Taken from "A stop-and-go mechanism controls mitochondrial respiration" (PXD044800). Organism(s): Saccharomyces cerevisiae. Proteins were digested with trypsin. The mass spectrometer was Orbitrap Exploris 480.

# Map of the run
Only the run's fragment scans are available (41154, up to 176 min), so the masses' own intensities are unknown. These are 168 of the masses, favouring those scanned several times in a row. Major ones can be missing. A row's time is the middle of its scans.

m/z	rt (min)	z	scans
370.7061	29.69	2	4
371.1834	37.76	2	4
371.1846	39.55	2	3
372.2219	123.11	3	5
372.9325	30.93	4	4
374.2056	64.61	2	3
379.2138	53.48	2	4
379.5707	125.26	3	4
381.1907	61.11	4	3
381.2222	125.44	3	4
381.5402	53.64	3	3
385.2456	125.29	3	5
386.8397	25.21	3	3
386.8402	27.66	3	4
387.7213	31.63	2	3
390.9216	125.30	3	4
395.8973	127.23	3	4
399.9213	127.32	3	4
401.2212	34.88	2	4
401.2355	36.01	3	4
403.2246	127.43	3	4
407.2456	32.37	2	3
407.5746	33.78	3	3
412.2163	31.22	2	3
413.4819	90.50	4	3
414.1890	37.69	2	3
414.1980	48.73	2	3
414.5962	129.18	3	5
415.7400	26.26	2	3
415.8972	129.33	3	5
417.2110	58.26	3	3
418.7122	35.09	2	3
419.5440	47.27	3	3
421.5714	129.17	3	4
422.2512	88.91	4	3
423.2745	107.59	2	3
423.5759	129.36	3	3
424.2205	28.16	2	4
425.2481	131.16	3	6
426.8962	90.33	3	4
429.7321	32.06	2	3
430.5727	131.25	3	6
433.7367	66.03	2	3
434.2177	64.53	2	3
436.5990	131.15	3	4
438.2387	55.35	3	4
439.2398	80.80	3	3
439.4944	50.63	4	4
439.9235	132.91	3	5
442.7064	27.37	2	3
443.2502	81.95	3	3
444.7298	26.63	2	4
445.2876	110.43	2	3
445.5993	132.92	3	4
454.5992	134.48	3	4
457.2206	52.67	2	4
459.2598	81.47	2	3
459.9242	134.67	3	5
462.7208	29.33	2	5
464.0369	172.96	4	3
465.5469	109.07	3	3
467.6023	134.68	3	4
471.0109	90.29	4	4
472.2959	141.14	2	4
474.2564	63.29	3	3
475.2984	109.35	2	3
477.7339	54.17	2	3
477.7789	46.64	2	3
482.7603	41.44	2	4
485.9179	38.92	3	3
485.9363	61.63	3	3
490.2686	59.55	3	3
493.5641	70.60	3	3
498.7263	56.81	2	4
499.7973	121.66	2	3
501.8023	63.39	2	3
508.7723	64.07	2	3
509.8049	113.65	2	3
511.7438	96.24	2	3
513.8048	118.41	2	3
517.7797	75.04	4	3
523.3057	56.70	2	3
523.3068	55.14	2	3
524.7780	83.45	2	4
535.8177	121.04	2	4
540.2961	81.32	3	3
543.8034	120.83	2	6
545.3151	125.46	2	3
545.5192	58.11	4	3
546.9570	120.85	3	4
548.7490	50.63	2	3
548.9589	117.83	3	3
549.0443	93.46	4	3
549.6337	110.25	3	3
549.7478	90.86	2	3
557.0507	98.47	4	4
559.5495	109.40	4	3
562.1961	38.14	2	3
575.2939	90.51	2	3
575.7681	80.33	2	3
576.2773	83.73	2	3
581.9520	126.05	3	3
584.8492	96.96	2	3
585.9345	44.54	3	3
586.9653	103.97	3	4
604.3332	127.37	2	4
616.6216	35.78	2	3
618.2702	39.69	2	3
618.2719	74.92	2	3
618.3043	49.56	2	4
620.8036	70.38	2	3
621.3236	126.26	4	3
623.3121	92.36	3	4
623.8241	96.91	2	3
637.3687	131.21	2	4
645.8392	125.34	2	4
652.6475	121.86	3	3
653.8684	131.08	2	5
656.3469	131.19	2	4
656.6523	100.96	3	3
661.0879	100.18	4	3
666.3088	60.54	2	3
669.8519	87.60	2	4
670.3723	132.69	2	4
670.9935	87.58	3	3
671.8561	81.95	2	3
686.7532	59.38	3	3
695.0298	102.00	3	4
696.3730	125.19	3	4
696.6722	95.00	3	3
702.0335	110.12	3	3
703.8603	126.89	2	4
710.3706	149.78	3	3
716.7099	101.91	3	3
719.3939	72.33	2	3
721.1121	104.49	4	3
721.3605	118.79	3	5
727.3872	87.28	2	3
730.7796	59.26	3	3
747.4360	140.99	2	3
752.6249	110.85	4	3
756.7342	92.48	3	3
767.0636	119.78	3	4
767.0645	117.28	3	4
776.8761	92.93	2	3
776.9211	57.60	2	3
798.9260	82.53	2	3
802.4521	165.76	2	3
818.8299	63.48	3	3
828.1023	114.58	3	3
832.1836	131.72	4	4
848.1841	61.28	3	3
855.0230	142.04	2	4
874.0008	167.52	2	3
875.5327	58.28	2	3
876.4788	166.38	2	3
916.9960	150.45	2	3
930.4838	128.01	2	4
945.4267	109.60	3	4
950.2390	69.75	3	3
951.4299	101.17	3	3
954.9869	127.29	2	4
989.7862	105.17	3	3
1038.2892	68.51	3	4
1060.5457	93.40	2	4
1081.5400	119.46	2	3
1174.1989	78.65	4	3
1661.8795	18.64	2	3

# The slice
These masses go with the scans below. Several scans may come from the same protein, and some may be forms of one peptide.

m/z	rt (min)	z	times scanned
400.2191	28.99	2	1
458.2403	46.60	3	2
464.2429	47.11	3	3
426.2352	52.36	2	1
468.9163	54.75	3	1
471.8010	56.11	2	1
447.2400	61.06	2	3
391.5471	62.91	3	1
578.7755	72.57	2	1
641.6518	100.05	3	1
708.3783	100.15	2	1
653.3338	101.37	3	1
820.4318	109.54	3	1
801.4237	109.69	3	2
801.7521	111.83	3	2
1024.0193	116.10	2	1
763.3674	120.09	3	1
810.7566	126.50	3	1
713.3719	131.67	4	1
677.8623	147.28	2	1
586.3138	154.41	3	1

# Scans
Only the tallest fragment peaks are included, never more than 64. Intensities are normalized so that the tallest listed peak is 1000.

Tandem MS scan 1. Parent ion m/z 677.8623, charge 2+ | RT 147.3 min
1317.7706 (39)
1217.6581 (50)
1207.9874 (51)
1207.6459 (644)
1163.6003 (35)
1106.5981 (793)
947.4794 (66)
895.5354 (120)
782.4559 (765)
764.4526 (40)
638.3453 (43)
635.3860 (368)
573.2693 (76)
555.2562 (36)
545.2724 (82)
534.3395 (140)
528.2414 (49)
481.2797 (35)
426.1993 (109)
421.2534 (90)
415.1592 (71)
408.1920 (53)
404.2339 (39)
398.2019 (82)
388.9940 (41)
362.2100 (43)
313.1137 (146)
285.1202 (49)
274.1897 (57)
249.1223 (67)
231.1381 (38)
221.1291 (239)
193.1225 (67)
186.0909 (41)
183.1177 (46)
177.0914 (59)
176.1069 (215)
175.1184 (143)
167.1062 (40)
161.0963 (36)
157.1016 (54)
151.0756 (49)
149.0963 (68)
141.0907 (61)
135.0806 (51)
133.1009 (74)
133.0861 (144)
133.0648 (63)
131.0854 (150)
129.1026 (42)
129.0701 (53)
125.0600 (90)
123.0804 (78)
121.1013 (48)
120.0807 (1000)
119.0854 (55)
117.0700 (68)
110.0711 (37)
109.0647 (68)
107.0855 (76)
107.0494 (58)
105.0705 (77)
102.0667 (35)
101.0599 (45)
Hits:
* FTD[Dehydrated]GGLFTLFVR [very likely]
From: Cytochrome b-c1 complex subunit 2, mitochondrial (QCR2, P07257)
Ion assignments: imm. F 120.0807; y1+ 175.1184; a2+ 221.1291; b2+ 249.1223; y2+ 274.1897; internal-TD[Dehydrated]GG 313.1137; internal-LFT 362.2100; y3-NH3+ 404.2339; y3+ 421.2534; y4+ 534.3395; a6+ 545.2724; b6-H2O+ 555.2562; b6+ 573.2693; y5+ 635.3860; y6-H2O+ 764.4526; y6+ 782.4559; y7+ 895.5354; y10+ 1106.5981; y11+ 1207.6459

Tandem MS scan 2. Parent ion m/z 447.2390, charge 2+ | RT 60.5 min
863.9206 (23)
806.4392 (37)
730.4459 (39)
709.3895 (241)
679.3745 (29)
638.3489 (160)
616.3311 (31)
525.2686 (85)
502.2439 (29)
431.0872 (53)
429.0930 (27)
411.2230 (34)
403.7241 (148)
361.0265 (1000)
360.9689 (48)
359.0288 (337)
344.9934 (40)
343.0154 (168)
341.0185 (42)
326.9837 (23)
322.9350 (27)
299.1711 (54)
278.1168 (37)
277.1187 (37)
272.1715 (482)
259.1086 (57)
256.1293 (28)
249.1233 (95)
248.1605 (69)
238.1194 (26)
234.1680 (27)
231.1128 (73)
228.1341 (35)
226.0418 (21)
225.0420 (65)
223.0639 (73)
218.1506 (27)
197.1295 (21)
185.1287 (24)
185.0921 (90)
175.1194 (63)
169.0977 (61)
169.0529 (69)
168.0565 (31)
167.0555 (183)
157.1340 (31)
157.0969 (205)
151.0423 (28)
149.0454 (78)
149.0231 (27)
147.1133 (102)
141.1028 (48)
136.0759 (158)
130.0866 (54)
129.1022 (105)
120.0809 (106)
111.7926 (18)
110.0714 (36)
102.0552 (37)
Hits:
* SPAINYTK [near certain]
From: Cytochrome b-c1 complex subunit 2, mitochondrial (QCR2, P07257)
Ion assignments: y1-H2O+ 129.1022; y1-NH3+ 130.0866; imm. Y 136.0759; y1+ 147.1133; a2+ 157.0969; b2+ 185.0921; a3+ 228.1341; b3-H2O+ 238.1194; y2+ 248.1605; b3+ 256.1293; internal-AIN 299.1711; y7++ 403.7241; y3+ 411.2230; y4+ 525.2686; y5+ 638.3489; y6+ 709.3895; y7+ 806.4392

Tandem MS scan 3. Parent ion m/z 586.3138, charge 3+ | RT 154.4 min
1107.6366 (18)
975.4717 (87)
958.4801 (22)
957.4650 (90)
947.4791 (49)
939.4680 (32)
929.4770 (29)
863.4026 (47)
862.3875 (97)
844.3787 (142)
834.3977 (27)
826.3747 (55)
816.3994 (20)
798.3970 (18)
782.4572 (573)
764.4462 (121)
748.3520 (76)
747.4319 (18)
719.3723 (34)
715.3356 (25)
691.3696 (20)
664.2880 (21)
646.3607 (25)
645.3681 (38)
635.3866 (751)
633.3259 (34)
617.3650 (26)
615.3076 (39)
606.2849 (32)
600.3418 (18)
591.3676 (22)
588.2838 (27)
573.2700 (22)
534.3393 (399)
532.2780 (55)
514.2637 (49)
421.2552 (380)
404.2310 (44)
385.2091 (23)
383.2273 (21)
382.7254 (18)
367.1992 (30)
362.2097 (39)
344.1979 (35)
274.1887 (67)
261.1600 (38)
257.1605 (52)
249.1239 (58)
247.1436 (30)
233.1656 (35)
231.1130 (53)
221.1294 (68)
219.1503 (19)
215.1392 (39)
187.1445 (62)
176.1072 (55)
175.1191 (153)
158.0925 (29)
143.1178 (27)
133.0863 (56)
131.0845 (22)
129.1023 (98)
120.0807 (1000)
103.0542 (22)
Relative to scan 1, the neutral mass is about 402.21 Da heavier. Shared peaks include scan 1's y1+, y2+, y3+, y4+, y5+ and y6+. Shifted by that mass: that scan's b6+ to 975.4717 (b9+ here).
Hits:
* [Formyl]-LDKFTDGGLFTLFVR [likely]
* LDK[Formyl]FTDGGLFTLFVR [long shot]
From: Cytochrome b-c1 complex subunit 2, mitochondrial (QCR2, P07257)
Ion assignments (first sequence): imm. F 120.0807; y1-NH3+ 158.0925; y1+ 175.1191; internal-TL-CO 187.1445; internal-TL 215.1392; internal-FV-CO 219.1503; internal-FT-CO 221.1294; internal-FT-H2O 231.1130; internal-LF-CO 233.1656; internal-FV 247.1436; internal-FT 249.1239; y2-NH3+ 257.1605; internal-LF 261.1600; y2+ 274.1887; internal-LFT-H2O 344.1979; internal-LFT 362.2097; b3-H2O+ 367.1992; y6-H2O++ 382.7254; b3+ 385.2091; y3-NH3+ 404.2310; y3+ 421.2552; b4-H2O+ 514.2637; b4+ 532.2780; y4+ 534.3393; b5-H2O+ 615.3076; b5+ 633.3259; y5+ 635.3866; b6+ 748.3520; y6-H2O+ 764.4462; y6+ 782.4572; a8+ 834.3977; b8-H2O+ 844.3787; b8+ 862.3875; a9+ 947.4791; b9-H2O+ 957.4650; b9+ 975.4717

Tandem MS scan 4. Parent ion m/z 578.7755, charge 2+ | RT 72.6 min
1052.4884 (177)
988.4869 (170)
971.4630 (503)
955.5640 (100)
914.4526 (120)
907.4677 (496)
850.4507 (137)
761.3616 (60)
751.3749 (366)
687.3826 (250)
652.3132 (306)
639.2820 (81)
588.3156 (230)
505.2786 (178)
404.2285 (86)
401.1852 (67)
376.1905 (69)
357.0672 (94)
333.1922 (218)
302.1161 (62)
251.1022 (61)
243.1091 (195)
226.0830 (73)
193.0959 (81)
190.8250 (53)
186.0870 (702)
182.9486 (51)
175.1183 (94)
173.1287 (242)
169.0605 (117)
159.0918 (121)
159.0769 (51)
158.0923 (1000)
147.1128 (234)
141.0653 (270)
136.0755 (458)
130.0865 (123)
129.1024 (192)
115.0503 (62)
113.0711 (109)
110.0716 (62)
Hits:
* NAGYVM[Oxidation]TAWK [near certain]
From: Protoheme IX farnesyltransferase, mitochondrial (COX10, P21592)
Ion assignments: y1-H2O+ 129.1024; y1-NH3+ 130.0865; imm. Y 136.0755; y1+ 147.1128; a2+ 158.0923; imm. W 159.0918; b2-NH3+ 169.0605; b2+ 186.0870; b3-NH3+ 226.0830; b3+ 243.1091; y2+ 333.1922; y6++ 376.1905; y3+ 404.2285; y4+ 505.2786; y5-CH4SO+ 588.3156; y5+ 652.3132; y6-CH4SO+ 687.3826; y6+ 751.3749; y7-CH4SO+ 850.4507; y8-CH4SO+ 907.4677; y7+ 914.4526; y8+ 971.4630

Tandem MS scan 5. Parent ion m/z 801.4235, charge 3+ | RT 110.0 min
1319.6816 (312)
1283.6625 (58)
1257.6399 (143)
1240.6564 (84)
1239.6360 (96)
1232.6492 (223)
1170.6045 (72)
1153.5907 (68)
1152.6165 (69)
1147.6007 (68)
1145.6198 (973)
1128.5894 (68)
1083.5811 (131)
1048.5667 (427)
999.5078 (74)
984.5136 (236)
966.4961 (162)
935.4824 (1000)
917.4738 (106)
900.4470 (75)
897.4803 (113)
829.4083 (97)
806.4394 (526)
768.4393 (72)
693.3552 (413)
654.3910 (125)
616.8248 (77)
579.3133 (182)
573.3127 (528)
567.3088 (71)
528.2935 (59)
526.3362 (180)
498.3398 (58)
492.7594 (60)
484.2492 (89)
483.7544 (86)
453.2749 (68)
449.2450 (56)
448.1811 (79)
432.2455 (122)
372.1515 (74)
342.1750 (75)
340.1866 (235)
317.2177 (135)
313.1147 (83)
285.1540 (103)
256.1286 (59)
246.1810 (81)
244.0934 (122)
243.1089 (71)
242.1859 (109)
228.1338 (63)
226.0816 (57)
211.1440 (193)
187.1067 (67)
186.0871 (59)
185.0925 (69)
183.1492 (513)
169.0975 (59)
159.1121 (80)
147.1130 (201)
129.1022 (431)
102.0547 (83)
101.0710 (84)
Hits:
* LKNAVQNESVSSPIELNFDAVK [near certain]
From: Cytochrome b-c1 complex subunit 2, mitochondrial (QCR2, P07257)
Ion assignments: imm. Q 101.0710; imm. E 102.0547; y1-H2O+ 129.1022; y1+ 147.1130; y3++ 159.1121; internal-SV-H2O 169.0975; internal-PI-CO 183.1492; internal-SP 185.0925; internal-NA 186.0871; internal-SV 187.1067; internal-PI 211.1440; internal-NE-H2O 226.0816; internal-VQ 228.1338; b2+ 242.1859; internal-QN 243.1089; internal-NE 244.0934; y2+ 246.1810; internal-NAV 285.1540; y3+ 317.2177; internal-PIE 340.1866; internal-VQN 342.1750; internal-QNE 372.1515; y4+ 432.2455; internal-NFDA 448.1811; b8++ 449.2450; b9-H2O++ 483.7544; b9-NH3++ 484.2492; b9++ 492.7594; a5+ 498.3398; b5+ 526.3362; y10++ 573.3127; y5+ 579.3133; y11++ 616.8248; b6+ 654.3910; y6+ 693.3552; b7+ 768.4393; y7+ 806.4394; b8+ 897.4803; y8-H2O+ 917.4738; y8+ 935.4824; b9-H2O+ 966.4961; b9+ 984.5136; y9+ 1048.5667; b10+ 1083.5811; b21++ 1128.5894; y10+ 1145.6198; b11-NH3+ 1153.5907; b11+ 1170.6045; y11+ 1232.6492; b12-H2O+ 1239.6360; b12+ 1257.6399; y12+ 1319.6816

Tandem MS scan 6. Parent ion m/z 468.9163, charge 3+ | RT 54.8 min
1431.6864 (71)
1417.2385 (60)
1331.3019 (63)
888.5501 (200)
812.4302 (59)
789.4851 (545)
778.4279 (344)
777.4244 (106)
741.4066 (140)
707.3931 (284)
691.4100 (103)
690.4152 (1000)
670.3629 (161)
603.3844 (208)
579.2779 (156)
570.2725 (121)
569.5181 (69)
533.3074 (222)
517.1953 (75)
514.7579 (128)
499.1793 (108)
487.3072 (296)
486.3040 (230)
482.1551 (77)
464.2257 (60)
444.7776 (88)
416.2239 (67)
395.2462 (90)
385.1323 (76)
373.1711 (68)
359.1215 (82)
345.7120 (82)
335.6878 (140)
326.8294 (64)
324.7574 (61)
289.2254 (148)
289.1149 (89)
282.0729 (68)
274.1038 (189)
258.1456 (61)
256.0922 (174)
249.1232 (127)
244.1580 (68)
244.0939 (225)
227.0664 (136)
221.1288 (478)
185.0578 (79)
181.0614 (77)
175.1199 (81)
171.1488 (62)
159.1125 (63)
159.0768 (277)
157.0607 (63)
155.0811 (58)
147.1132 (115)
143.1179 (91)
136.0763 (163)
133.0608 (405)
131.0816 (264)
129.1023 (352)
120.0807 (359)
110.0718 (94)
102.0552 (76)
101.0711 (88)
Hits:
* DQDSAVVSSNIK[Methyl]K [very likely]
From: Cytochrome b-c1 complex subunit 2, mitochondrial (QCR2, P07257)
Ion assignments: imm. Q 101.0711; y1-H2O+ 129.1023; y1+ 147.1132; b2-NH3+ 227.0664; b2+ 244.0939; internal-DSA-H2O 256.0922; internal-SAV 258.1456; internal-DSA 274.1038; internal-SSN 289.1149; y2+ 289.2254; y6++ 345.7120; b3+ 359.1215; internal-DSAV 373.1711; y7++ 395.2462; y8++ 444.7776; b5-H2O+ 499.1793; b5+ 517.1953; y5+ 603.3844; y6+ 690.4152; y7+ 789.4851; y8+ 888.5501

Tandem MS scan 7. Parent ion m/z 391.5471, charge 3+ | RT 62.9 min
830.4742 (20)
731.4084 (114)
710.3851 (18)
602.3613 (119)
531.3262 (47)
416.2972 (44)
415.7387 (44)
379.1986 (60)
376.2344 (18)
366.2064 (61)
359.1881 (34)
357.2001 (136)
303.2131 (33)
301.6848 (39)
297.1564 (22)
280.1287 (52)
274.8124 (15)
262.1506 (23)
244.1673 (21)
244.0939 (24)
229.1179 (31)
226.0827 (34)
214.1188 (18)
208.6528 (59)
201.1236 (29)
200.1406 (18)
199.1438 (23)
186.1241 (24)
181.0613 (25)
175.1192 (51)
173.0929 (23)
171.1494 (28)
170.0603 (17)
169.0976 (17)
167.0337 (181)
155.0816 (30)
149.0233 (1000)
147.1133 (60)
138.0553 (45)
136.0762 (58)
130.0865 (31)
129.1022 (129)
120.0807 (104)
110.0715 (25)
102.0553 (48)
Hits:
* ENVVEADLKR [near certain]
From: Cytochrome b-c1 complex subunit 2, mitochondrial (QCR2, P07257)
Ion assignments: a1+ 102.0553; y1+ 175.1192; y3-NH3++ 200.1406; y3++ 208.6528; b2-H2O+ 226.0827; b2+ 244.0939; y5++ 301.6848; y2+ 303.2131; y6-H2O++ 357.2001; y6++ 366.2064; y7++ 415.7387; y3+ 416.2972; y4+ 531.3262; y5+ 602.3613; y6+ 731.4084; y7+ 830.4742

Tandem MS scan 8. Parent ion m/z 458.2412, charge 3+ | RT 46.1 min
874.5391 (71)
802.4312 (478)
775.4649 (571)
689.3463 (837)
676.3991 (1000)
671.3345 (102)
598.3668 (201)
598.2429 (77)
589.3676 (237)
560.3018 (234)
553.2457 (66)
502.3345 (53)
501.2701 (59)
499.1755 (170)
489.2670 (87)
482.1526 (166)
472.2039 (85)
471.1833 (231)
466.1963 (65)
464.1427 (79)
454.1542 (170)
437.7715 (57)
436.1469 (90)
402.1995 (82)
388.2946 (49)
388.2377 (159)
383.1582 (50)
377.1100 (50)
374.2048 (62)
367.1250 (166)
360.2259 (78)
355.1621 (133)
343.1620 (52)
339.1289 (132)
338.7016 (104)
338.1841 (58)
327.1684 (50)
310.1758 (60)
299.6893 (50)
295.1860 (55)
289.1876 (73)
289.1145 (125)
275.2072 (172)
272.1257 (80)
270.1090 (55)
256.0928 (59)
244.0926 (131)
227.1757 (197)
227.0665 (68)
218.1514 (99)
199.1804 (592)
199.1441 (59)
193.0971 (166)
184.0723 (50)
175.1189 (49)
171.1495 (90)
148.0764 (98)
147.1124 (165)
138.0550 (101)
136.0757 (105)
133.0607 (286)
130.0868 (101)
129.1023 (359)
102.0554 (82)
Hits:
* DQD[Dehydrated]SAVVSSNIKK [toss-up]
* DQDS[Dehydrated]AVVSSNIKK [long shot]
From: Cytochrome b-c1 complex subunit 2, mitochondrial (QCR2, P07257)
Ion assignments (first sequence): y1-H2O+ 129.1023; y1-NH3+ 130.0868; y1+ 147.1124; b2-NH3+ 227.0665; b2+ 244.0926; internal-D[Dehydrated]SA 256.0928; y2+ 275.2072; internal-SSN 289.1145; y5++ 295.1860; y6++ 338.7016; internal-D[Dehydrated]SAV 355.1621; y7++ 388.2377; y3+ 388.2946; internal-SSNI 402.1995; y8++ 437.7715; a5+ 471.1833; b5-NH3+ 482.1526; b5+ 499.1755; y4+ 502.3345; y5+ 589.3676; b6+ 598.2429; y6+ 676.3991; y7+ 775.4649; y8+ 874.5391

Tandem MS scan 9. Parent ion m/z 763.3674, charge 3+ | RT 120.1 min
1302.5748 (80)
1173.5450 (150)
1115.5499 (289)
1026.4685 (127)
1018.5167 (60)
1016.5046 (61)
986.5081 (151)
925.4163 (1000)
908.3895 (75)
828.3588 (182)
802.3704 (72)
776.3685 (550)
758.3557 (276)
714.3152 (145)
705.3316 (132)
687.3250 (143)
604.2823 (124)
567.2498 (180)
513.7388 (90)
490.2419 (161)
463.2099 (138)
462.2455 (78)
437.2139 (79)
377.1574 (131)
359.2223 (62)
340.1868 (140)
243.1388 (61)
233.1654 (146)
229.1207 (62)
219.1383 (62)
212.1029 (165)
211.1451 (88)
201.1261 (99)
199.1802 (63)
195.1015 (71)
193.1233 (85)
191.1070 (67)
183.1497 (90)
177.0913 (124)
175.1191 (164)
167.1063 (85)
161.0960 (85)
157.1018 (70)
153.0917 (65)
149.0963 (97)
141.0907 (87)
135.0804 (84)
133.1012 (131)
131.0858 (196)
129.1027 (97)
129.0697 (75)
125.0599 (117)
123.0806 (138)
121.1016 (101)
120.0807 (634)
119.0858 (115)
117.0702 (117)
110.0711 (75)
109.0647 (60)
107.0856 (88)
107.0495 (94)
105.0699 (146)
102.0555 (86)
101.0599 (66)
Hits:
* [Gln->pyro-Glu]-QQHINTAPIEFTPNFGYGDR [very likely]
From: Protoheme IX farnesyltransferase, mitochondrial (COX10, P21592)
Ion assignments: imm. E 102.0555; imm. H 110.0711; imm. F 120.0807; y1+ 175.1191; internal-PI-CO 183.1497; internal-PI 211.1451; a2+ 212.1029; internal-PIE 340.1868; b3+ 377.1574; b8++ 437.2139; a4+ 462.2455; y8++ 463.2099; b4+ 490.2419; y9++ 513.7388; y5+ 567.2498; b5+ 604.2823; b6-H2O+ 687.3250; b6+ 705.3316; y6+ 714.3152; b7-H2O+ 758.3557; b7+ 776.3685; y7+ 828.3588; y8-NH3+ 908.3895; y8+ 925.4163; b9+ 986.5081; y9+ 1026.4685; b10+ 1115.5499; y10+ 1173.5450; y11+ 1302.5748

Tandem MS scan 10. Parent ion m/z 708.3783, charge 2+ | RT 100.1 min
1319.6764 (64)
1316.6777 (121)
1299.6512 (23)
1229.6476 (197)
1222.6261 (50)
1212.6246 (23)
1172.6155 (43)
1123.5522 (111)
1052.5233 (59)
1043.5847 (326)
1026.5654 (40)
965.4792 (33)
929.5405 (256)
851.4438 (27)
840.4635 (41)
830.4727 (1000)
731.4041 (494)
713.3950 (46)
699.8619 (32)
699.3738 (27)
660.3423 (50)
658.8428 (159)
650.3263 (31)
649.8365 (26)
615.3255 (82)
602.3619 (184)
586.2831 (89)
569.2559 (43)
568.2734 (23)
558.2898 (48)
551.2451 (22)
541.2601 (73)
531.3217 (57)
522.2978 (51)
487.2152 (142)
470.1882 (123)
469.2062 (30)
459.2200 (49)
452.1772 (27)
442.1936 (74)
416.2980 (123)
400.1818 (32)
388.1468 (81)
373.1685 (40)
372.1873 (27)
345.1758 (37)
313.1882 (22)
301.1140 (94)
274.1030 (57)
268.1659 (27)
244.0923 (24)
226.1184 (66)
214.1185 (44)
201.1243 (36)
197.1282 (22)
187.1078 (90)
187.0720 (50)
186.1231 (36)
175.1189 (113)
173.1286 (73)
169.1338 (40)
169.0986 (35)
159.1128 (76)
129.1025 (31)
Compared with scan 7, the neutral mass is about 243.12 Da heavier. The peaks in common include scan 7's y1+, y3+, y4+, y5+, y6+ and y7+. Moved by the same mass: scan 7's b2+ to 487.2152 (b5+ here).
Hits:
* VSGENVVEADLKR [near certain]
From: Cytochrome b-c1 complex subunit 2, mitochondrial (QCR2, P07257)
Ion assignments: a2+ 159.1128; b2-H2O+ 169.0986; y1+ 175.1189; internal-NV-CO 186.1231; internal-GE 187.0720; b2+ 187.1078; internal-NV 214.1185; b3-H2O+ 226.1184; internal-EN 244.0923; internal-SGE 274.1030; internal-GEN 301.1140; internal-NVV 313.1882; a4+ 345.1758; b4+ 373.1685; internal-SGEN 388.1468; internal-GENV 400.1818; y3+ 416.2980; a5+ 459.2200; b5-H2O+ 469.2062; b5-NH3+ 470.1882; b5+ 487.2152; y9++ 522.2978; y4+ 531.3217; a6+ 558.2898; b6-H2O+ 568.2734; b6-NH3+ 569.2559; b6+ 586.2831; y5+ 602.3619; y11++ 615.3255; y12-H2O++ 649.8365; y12-NH3++ 650.3263; y12++ 658.8428; p-H2O++ 699.3738; p-NH3++ 699.8619; y6-H2O+ 713.3950; y6+ 731.4041; y7+ 830.4727; y8+ 929.5405; y9-NH3+ 1026.5654; y9+ 1043.5847; y10+ 1172.6155; y11-NH3+ 1212.6246; y11+ 1229.6476; y12-NH3+ 1299.6512; y12+ 1316.6777

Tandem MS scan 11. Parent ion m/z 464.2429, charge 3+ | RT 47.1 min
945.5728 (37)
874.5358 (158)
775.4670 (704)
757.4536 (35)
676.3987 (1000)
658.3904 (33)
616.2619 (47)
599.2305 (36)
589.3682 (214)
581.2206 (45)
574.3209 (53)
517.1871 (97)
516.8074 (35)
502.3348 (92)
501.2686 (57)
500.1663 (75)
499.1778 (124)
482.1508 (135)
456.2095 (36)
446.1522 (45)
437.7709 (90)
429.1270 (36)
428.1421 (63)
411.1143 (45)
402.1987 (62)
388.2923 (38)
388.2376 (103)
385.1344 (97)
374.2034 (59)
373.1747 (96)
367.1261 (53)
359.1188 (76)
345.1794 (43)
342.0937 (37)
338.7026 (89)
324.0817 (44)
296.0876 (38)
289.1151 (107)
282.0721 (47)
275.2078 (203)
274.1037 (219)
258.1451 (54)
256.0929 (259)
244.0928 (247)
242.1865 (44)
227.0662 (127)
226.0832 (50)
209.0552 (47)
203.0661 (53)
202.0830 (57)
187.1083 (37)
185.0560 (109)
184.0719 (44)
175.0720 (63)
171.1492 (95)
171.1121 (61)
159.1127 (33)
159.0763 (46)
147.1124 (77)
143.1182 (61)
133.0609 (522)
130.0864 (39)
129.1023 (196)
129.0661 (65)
Against scan 6, this peptide measures about 14.02 Da lighter. The peaks in common include that scan's b2+, b3+, b5+ and y1+. Moved by the same mass, divided by the ion's charge: scan 6's y2+ to 275.2078, y5+ to 589.3682, y6+ to 676.3987, y6++ to 338.7026, y7+ to 775.4670.
Hits:
* DQDSAVVSSNIKK [near certain]
From: Cytochrome b-c1 complex subunit 2, mitochondrial (QCR2, P07257)
Ion assignments: y1-H2O+ 129.1023; y1-NH3+ 130.0864; internal-AV-CO 143.1182; y1+ 147.1124; internal-SA 159.0763; internal-VS-CO 159.1127; internal-AV 171.1121; internal-SS 175.0720; internal-SN-H2O 184.0719; internal-DS-H2O 185.0560; internal-VS 187.1083; internal-SN 202.0830; internal-DS 203.0661; b2-H2O+ 226.0832; b2-NH3+ 227.0662; internal-IK 242.1865; b2+ 244.0928; internal-DSA-H2O 256.0929; internal-SAV 258.1451; internal-DSA 274.1037; y2+ 275.2078; internal-SSN 289.1151; y6++ 338.7026; b3-NH3+ 342.0937; b3+ 359.1188; internal-DSAV 373.1747; y7++ 388.2376; y3+ 388.2923; internal-SSNI 402.1987; b4-H2O+ 428.1421; b4-NH3+ 429.1270; y8++ 437.7709; b4+ 446.1522; b5-H2O+ 499.1778; b5-NH3+ 500.1663; y4+ 502.3348; y10++ 516.8074; b5+ 517.1871; y11++ 574.3209; y5+ 589.3682; b6-NH3+ 599.2305; b6+ 616.2619; y6-H2O+ 658.3904; y6+ 676.3987; y7-H2O+ 757.4536; y7+ 775.4670; y8+ 874.5358; y9+ 945.5728

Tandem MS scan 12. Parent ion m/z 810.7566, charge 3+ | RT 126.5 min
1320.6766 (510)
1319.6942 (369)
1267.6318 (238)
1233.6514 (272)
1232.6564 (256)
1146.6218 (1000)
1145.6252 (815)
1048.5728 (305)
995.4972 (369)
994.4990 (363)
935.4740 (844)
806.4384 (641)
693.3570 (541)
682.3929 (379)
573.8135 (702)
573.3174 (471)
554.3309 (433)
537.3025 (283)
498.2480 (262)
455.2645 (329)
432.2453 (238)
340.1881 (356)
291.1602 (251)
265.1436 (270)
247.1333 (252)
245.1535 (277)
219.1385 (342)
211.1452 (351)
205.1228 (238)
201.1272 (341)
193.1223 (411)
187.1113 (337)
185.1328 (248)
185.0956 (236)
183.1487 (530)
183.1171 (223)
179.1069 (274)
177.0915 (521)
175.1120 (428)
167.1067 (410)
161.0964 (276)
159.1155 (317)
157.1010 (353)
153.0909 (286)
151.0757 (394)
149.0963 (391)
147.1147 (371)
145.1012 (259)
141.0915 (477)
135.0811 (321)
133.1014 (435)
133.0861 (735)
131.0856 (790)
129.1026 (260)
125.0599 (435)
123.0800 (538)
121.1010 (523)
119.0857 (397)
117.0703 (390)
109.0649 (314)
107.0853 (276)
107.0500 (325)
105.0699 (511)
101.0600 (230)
Compared with scan 5, this peptide measures about 28.00 Da heavier. Shared peaks include that scan's y6+, y7+, y8+, y9+, y10+, y10++, y11+ and y12+. Shifted by that mass: that scan's b5+ to 554.3309, b6+ to 682.3929.
Hits:
* [Formyl]-LKNAVQNESVSSPIELNFDAVK [likely]
* LK[Formyl]NAVQNESVSSPIELNFDAVK [long shot]
From: Cytochrome b-c1 complex subunit 2, mitochondrial (QCR2, P07257)
Ion assignments (first sequence): y1-H2O+ 129.1026; y1+ 147.1147; y3++ 159.1155; internal-PIE 340.1881; y4+ 432.2453; b4+ 455.2645; b9-NH3++ 498.2480; b5-NH3+ 537.3025; b5+ 554.3309; y10++ 573.3174; b6+ 682.3929; y6+ 693.3570; y7+ 806.4384; y8+ 935.4740; b9-H2O+ 994.4990; b9-NH3+ 995.4972; y9+ 1048.5728; y10+ 1145.6252; y10+ isotope 1146.6218; y11+ 1232.6564; y11+ isotope 1233.6514; b12-H2O+ 1267.6318; y12+ 1319.6942

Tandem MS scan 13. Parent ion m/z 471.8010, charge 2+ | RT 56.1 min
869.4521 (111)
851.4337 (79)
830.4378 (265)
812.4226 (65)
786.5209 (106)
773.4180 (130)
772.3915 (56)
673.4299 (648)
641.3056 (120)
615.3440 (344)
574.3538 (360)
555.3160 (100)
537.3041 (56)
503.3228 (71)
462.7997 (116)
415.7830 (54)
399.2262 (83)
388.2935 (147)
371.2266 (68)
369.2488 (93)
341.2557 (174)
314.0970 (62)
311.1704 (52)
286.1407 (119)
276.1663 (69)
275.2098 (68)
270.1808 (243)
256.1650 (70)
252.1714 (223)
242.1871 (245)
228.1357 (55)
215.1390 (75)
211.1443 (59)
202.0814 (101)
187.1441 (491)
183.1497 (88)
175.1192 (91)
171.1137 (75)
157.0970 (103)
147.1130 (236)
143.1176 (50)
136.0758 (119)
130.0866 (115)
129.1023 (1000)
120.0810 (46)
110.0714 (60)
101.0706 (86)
Hits:
* [Formyl]-KIVADLKK [likely]
* K[Formyl]IVADLKK [long shot]
From: Cytochrome b-c1 complex subunit 2, mitochondrial (QCR2, P07257)
Ion assignments (first sequence): a1+ 129.1023; y1-NH3+ 130.0866; internal-VA-CO 143.1176; y1+ 147.1130; b1+ 157.0970; internal-VA 171.1137; a2+ 242.1871; b2-H2O+ 252.1714; b2+ 270.1808; y2+ 275.2098; internal-VAD 286.1407; a3+ 341.2557; b3+ 369.2488; y3+ 388.2935; internal-IVAD 399.2262; p-H2O++ 462.7997; y4+ 503.3228; b5-H2O+ 537.3041; b5+ 555.3160; y5+ 574.3538; y6+ 673.4299; y7+ 786.5209

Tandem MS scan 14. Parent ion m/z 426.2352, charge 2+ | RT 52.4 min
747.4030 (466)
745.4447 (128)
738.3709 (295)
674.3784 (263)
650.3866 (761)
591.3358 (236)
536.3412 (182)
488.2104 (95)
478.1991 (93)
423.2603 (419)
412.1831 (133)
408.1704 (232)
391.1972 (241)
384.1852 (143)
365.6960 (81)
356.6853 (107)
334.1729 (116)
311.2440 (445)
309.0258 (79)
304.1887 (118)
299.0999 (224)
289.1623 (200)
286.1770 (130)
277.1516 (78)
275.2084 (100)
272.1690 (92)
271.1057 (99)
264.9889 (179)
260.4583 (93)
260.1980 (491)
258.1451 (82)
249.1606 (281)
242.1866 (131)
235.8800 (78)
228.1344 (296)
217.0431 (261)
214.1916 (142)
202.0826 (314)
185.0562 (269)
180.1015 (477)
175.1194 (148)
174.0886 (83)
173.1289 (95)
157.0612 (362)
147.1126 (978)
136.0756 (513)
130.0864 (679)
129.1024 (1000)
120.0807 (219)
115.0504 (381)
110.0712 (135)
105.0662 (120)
Hits:
* SNGGIYIK [near certain]
From: ABC1 family protein MCP2 (MCP2, Q06567)
Ion assignments: internal-GG 115.0504; y1-H2O+ 129.1024; y1-NH3+ 130.0864; imm. Y 136.0756; y1+ 147.1126; a2+ 174.0886; b2-NH3+ 185.0562; b2+ 202.0826; internal-GGI 228.1344; y2-H2O+ 242.1866; y2+ 260.1980; b4-NH3+ 299.0999; internal-GGIY 391.1972; b5-NH3+ 412.1831; y3+ 423.2603; y4+ 536.3412; y6+ 650.3866; y7-NH3+ 747.4030

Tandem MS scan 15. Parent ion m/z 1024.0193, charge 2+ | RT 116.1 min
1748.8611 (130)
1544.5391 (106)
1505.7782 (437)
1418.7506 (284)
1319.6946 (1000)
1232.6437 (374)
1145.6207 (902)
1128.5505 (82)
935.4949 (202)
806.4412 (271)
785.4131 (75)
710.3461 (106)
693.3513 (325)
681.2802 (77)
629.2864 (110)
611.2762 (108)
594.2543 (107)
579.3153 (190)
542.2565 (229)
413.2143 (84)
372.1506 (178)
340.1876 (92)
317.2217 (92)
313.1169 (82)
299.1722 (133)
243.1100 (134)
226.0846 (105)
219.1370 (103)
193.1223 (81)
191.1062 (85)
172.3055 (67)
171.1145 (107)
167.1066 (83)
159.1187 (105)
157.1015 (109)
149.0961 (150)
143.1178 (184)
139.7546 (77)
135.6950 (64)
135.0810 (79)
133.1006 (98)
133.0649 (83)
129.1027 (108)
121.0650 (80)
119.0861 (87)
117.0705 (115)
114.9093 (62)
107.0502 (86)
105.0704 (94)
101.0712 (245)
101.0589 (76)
Relative to scan 5, this peptide measures about 355.22 Da lighter. Recurring here: that scan's y3+, y5+, y6+, y7+, y8+, y10+, y11+ and y12+. Shifted by that mass: scan 5's b5+ to 171.1145 (b2+ here), b6+ to 299.1722 (b3+ here), b7+ to 413.2143 (b4+ here), b8+ to 542.2565 (b5+ here), b9+ to 629.2864 (b6+ here).
Hits:
* AVQNESVSSPIELNFDAVK [near certain]
From: Cytochrome b-c1 complex subunit 2, mitochondrial (QCR2, P07257)
Ion assignments: imm. Q 101.0712; y1-H2O+ 129.1027; a2+ 143.1178; b2+ 171.1145; internal-QN 243.1100; b3+ 299.1722; y3+ 317.2217; internal-PIE 340.1876; internal-QNE 372.1506; b4+ 413.2143; b5+ 542.2565; y5+ 579.3153; b6-H2O+ 611.2762; b6+ 629.2864; y6+ 693.3513; b7-H2O+ 710.3461; y7+ 806.4412; y8+ 935.4949; y10+ 1145.6207; y11+ 1232.6437; y12+ 1319.6946; y13+ 1418.7506; y14+ 1505.7782; y16+ 1748.8611

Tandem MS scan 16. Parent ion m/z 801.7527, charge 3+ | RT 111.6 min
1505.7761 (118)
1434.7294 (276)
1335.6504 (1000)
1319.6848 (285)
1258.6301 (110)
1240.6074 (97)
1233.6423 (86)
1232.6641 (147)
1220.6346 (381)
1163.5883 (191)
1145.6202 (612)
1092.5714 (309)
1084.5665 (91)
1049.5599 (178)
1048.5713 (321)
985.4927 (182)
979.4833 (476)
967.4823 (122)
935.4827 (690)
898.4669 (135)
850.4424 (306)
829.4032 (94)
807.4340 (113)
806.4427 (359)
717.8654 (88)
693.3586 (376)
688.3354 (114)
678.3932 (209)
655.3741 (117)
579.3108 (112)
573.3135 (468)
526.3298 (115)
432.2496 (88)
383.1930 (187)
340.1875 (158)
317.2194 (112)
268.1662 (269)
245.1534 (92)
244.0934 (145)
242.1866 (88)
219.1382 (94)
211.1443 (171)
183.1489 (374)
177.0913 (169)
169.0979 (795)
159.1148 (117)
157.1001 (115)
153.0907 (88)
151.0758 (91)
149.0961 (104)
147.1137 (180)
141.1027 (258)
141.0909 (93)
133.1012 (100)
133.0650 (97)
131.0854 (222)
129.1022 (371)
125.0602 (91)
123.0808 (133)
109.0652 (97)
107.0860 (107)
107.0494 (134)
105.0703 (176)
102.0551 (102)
Compared with scan 5, the neutral mass is about 0.99 Da heavier. The peaks in common include scan 5's y6+, y7+, y8+, y9+, y10+, y10++, y11+ and y12+. Moved by the same mass: that scan's b6+ to 655.3741, b8+ to 898.4669, b9+ to 985.4927, b10+ to 1084.5665, b12+ to 1258.6301.
Hits:
* LKNAVQ[Deamidated]NESVSSPIELNFDAVK [toss-up]
* LKN[Deamidated]AVQNESVSSPIELNFDAVK [long shot]
* LKNAVQN[Deamidated]ESVSSPIELNFDAVK [long shot]
From: Cytochrome b-c1 complex subunit 2, mitochondrial (QCR2, P07257)
Ion assignments (first sequence): imm. E 102.0551; y1-H2O+ 129.1022; y1+ 147.1137; y3++ 159.1148; b2+ 242.1866; y3+ 317.2194; internal-PIE 340.1875; y4+ 432.2496; b5+ 526.3298; y10++ 573.3135; y5+ 579.3108; b6+ 655.3741; y6+ 693.3586; y7+ 806.4427; b8+ 898.4669; y8+ 935.4827; b9-H2O+ 967.4823; b9+ 985.4927; y9+ 1048.5713; b10+ 1084.5665; y10+ 1145.6202; y11+ 1232.6641; b12-H2O+ 1240.6074; b12+ 1258.6301; y12+ 1319.6848; y14+ 1505.7761

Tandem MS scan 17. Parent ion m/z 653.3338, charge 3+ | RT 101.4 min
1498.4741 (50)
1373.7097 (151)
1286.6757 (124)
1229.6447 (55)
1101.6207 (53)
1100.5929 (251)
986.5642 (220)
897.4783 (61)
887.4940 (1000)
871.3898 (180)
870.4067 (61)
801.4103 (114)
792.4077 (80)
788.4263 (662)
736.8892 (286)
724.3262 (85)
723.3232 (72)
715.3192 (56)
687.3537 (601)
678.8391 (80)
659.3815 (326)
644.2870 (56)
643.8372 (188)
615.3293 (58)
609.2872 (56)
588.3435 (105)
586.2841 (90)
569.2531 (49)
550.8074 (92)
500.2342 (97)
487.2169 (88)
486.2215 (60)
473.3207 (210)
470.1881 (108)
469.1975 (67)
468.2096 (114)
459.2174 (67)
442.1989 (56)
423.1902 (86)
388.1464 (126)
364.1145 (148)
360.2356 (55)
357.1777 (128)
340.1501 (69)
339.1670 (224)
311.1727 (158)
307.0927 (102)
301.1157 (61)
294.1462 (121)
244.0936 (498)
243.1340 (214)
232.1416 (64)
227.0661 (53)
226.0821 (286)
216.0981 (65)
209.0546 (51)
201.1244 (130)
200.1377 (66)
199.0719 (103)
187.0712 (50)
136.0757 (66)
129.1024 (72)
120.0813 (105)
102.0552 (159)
Hits:
* ENLEVSGENVVEADLK[Carbamidomethyl]R [toss-up]
From: Cytochrome b-c1 complex subunit 2, mitochondrial (QCR2, P07257), if the peptide is right
Ion assignments: a1+ 102.0552; internal-GE 187.0712; a2+ 216.0981; b2-H2O+ 226.0821; b2-NH3+ 227.0661; internal-LE 243.1340; b2+ 244.0936; internal-GEN 301.1157; b3-H2O+ 339.1670; b3-NH3+ 340.1501; b3+ 357.1777; y2+ 360.2356; internal-SGEN 388.1464; b4-H2O+ 468.2096; b4-NH3+ 469.1975; y3+ 473.3207; b4+ 486.2215; y9++ 550.8074; y4+ 588.3435; y10++ 615.3293; y11++ 643.8372; y5+ 659.3815; y12-NH3++ 678.8391; y12++ 687.3537; y13++ 736.8892; y6+ 788.4263; y14-H2O++ 792.4077; y14++ 801.4103; y7+ 887.4940; y8+ 986.5642; y9+ 1100.5929; y10+ 1229.6447; y11+ 1286.6757; y12+ 1373.7097

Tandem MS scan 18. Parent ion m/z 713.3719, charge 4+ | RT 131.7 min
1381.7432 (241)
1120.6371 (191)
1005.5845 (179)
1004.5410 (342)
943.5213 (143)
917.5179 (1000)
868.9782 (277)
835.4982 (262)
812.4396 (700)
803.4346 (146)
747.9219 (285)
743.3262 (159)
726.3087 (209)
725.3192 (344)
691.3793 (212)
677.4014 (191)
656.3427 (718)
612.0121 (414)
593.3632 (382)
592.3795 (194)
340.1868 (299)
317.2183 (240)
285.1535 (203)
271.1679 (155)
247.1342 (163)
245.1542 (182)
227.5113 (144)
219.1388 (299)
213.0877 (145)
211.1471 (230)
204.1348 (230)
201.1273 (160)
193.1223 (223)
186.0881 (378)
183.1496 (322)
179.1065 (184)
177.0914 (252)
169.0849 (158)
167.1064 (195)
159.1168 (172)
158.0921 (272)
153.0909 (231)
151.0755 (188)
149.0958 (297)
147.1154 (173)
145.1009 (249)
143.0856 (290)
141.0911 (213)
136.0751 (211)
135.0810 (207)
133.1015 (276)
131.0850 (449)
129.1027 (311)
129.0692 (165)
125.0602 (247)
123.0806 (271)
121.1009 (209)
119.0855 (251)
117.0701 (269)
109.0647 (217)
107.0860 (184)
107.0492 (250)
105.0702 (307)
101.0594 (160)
Hits:
* NAVQNESVSSPIELNFDAVKDFKLGK isolated at M+1 [near certain]
From: Cytochrome b-c1 complex subunit 2, mitochondrial (QCR2, P07257)
Ion assignments: y1-H2O+ 129.1027; y1+ 147.1154; a2+ 158.0921; b2+ 186.0881; y2+ 204.1348; b3+ 285.1535; y3+ 317.2183; internal-PIE 340.1868; y5+ 592.3795; y16+++ 612.0121; y12++ 691.3793; b7-H2O+ 725.3192; b7-NH3+ 726.3087; b7+ 743.3262; y13++ 747.9219; y14-H2O++ 803.4346; y14++ 812.4396; y7+ 835.4982; y15++ 868.9782; y16++ 917.5179; y18++ 1004.5410; y10+ 1120.6371; y12+ 1381.7432

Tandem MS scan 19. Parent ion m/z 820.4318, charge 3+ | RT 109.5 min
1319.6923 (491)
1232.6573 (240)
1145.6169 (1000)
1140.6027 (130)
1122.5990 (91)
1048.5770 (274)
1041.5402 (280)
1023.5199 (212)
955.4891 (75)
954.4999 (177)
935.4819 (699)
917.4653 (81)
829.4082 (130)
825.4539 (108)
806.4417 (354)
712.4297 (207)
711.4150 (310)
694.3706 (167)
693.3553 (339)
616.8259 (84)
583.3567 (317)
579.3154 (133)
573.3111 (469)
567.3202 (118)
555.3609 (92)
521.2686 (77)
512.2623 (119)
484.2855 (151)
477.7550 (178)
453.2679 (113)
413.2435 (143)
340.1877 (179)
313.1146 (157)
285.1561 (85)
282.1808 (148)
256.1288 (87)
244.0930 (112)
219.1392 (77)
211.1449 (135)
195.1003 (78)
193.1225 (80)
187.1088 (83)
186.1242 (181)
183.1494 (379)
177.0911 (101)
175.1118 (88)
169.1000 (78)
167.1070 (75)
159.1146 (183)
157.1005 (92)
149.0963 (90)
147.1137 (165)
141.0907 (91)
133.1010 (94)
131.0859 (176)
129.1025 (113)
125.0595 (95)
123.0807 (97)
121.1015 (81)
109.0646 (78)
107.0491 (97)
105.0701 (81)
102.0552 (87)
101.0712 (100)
Against scan 5, the neutral mass is about 57.02 Da heavier. Shared peaks include scan 5's y7+, y8+, y9+, y10+, y10++, y11+, y11++ and y12+. Shifted by that mass, divided by the ion's charge: scan 5's b5+ to 583.3567, b6+ to 711.4150, b7+ to 825.4539, b8+ to 954.4999, b8++ to 477.7550.
Hits:
* LK[Carbamidomethyl]NAVQNESVSSPIELNFDAVK [toss-up]
* [Carbamidomethyl]-LKNAVQNESVSSPIELNFDAVK [long shot]
From: Cytochrome b-c1 complex subunit 2, mitochondrial (QCR2, P07257), if the peptide is right
Ion assignments (first sequence): imm. Q 101.0712; imm. E 102.0552; y1-H2O+ 129.1025; y1+ 147.1137; y3++ 159.1146; internal-PI-CO 183.1494; internal-SV 187.1088; internal-PI 211.1449; internal-NE 244.0930; b2-NH3+ 282.1808; internal-NAV 285.1561; internal-PIE 340.1877; b3+ 413.2435; internal-PIEL 453.2679; b8++ 477.7550; b4+ 484.2855; b9-H2O++ 512.2623; b9++ 521.2686; a5+ 555.3609; y10++ 573.3111; y5+ 579.3154; b5+ 583.3567; y11++ 616.8259; y6+ 693.3553; b6+ 711.4150; y7+ 806.4417; b7+ 825.4539; y8-H2O+ 917.4653; y8+ 935.4819; b8+ 954.4999; b9-H2O+ 1023.5199; b9+ 1041.5402; y9+ 1048.5770; b10-H2O+ 1122.5990; b10+ 1140.6027; y10+ 1145.6169; y11+ 1232.6573; y12+ 1319.6923

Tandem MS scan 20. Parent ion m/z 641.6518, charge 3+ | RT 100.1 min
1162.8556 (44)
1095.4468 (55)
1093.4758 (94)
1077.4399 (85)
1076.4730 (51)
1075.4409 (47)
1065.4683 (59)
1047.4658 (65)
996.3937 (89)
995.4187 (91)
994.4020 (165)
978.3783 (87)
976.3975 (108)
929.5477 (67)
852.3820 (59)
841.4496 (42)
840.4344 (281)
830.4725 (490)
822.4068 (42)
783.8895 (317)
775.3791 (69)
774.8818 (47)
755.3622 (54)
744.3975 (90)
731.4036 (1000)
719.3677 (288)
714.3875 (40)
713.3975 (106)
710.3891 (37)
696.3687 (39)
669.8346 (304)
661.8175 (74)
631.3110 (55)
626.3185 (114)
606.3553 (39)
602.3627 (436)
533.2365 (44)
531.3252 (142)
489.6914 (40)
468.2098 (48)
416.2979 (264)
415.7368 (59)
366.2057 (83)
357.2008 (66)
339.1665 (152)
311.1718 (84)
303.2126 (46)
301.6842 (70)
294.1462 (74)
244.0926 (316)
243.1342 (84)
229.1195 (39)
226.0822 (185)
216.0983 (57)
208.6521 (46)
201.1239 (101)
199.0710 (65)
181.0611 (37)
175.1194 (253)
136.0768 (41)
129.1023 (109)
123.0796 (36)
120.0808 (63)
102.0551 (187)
Compared with scan 10, the neutral mass is about 507.19 Da heavier. The peaks in common include scan 10's y1+, y3+, y4+, y5+, y6+, y7+ and y8+. Moved by the same mass: scan 10's b5+ to 994.4020 (b9+ here), b6+ to 1093.4758 (b10+ here).
Hits:
* ENLEVSGENVVEADLKR plus a sodium ion in place of a proton (+21.982 Da), site not determined [very likely]
From: Cytochrome b-c1 complex subunit 2, mitochondrial (QCR2, P07257)
Ion assignments: a1+ 102.0551; y1+ 175.1194; internal-EV-CO 201.1239; y3++ 208.6521; a2+ 216.0983; b2-H2O+ 226.0822; internal-EV 229.1195; internal-LE 243.1342; b2+ 244.0926; y5++ 301.6842; y2+ 303.2126; b3-H2O+ 339.1665; y6-H2O++ 357.2008; y6++ 366.2057; y7++ 415.7368; y3+ 416.2979; b4-H2O+ 468.2098; y4+ 531.3252; y5+ 602.3627; y11++ 626.3185; y12++ 669.8346; y6-H2O+ 713.3975; y13++ 719.3677; y6+ 731.4036; y14-H2O++ 774.8818; y14-NH3++ 775.3791; y14++ 783.8895; y7+ 830.4725; y15++ 840.4344; y8+ 929.5477; b9-H2O+ 976.3975; b9+ 994.4020; b10+ 1093.4758

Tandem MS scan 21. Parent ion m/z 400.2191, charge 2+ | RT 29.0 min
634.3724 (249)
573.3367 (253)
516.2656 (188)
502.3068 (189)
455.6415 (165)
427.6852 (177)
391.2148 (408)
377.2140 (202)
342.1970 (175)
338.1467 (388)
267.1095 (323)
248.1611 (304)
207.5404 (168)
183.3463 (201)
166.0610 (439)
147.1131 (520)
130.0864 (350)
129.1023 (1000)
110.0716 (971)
Hits:
* [Formyl]-HTALTTK [very likely]
From: ABC1 family protein MCP2 (MCP2, Q06567)
Ion assignments: imm. H 110.0716; y1-H2O+ 129.1023; y1-NH3+ 130.0864; y1+ 147.1131; b1+ 166.0610; y2+ 248.1611; b2+ 267.1095; b3+ 338.1467; p-H2O++ 391.2148; y6+ 634.3724

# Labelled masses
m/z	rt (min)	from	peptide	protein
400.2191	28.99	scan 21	[Formyl]-HTALTTK	MCP2
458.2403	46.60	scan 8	DQD[Dehydrated]SAVVSSNIKK (site uncertain)	QCR2
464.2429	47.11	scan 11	DQDSAVVSSNIKK	QCR2
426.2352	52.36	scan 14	SNGGIYIK	MCP2
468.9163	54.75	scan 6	DQDSAVVSSNIK[Methyl]K	QCR2
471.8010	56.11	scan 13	[Formyl]-KIVADLKK (site uncertain)	QCR2
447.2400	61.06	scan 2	SPAINYTK	QCR2
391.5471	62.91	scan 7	ENVVEADLKR	QCR2
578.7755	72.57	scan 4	NAGYVM[Oxidation]TAWK	COX10
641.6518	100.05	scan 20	ENLEVSGENVVEADLKR + a sodium ion in place of a proton (+21.982 Da) (site open)	QCR2
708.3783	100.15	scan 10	VSGENVVEADLKR	QCR2
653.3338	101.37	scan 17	ENLEVSGENVVEADLK[Carbamidomethyl]R (uncertain)	QCR2, if the peptide is right
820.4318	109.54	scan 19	LK[Carbamidomethyl]NAVQNESVSSPIELNFDAVK (uncertain)	QCR2, if the peptide is right
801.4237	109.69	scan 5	LKNAVQNESVSSPIELNFDAVK	QCR2
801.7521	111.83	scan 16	LKNAVQ[Deamidated]NESVSSPIELNFDAVK (site uncertain)	QCR2
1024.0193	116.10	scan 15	AVQNESVSSPIELNFDAVK	QCR2
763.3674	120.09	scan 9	[Gln->pyro-Glu]-QQHINTAPIEFTPNFGYGDR	COX10
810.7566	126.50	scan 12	[Formyl]-LKNAVQNESVSSPIELNFDAVK (site uncertain)	QCR2
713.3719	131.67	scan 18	NAVQNESVSSPIELNFDAVKDFKLGK isolated at M+1	QCR2
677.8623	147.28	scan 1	FTD[Dehydrated]GGLFTLFVR	QCR2
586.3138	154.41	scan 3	[Formyl]-LDKFTDGGLFTLFVR (site uncertain)	QCR2

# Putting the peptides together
- Scans 1, 2, 3, 5, 6, 7, 8, 10, 11, 12, 13, 15, 16, 18 and 20: 11 peptides of Cytochrome b-c1 complex subunit 2, mitochondrial (QCR2, P07257). These scans cover residues 183-199, 276-310 and 315-350 of its 368 residues. Scans 17 and 19 may belong here too.
- Scans 4 and 9: 2 peptides of Protoheme IX farnesyltransferase, mitochondrial (COX10, P21592). These scans cover residues 54-73 and 331-340 of its 462 residues.
- Scans 14 and 21: 2 peptides of ABC1 family protein MCP2 (MCP2, Q06567). These scans cover residues 61-67 and 118-125 of its 569 residues.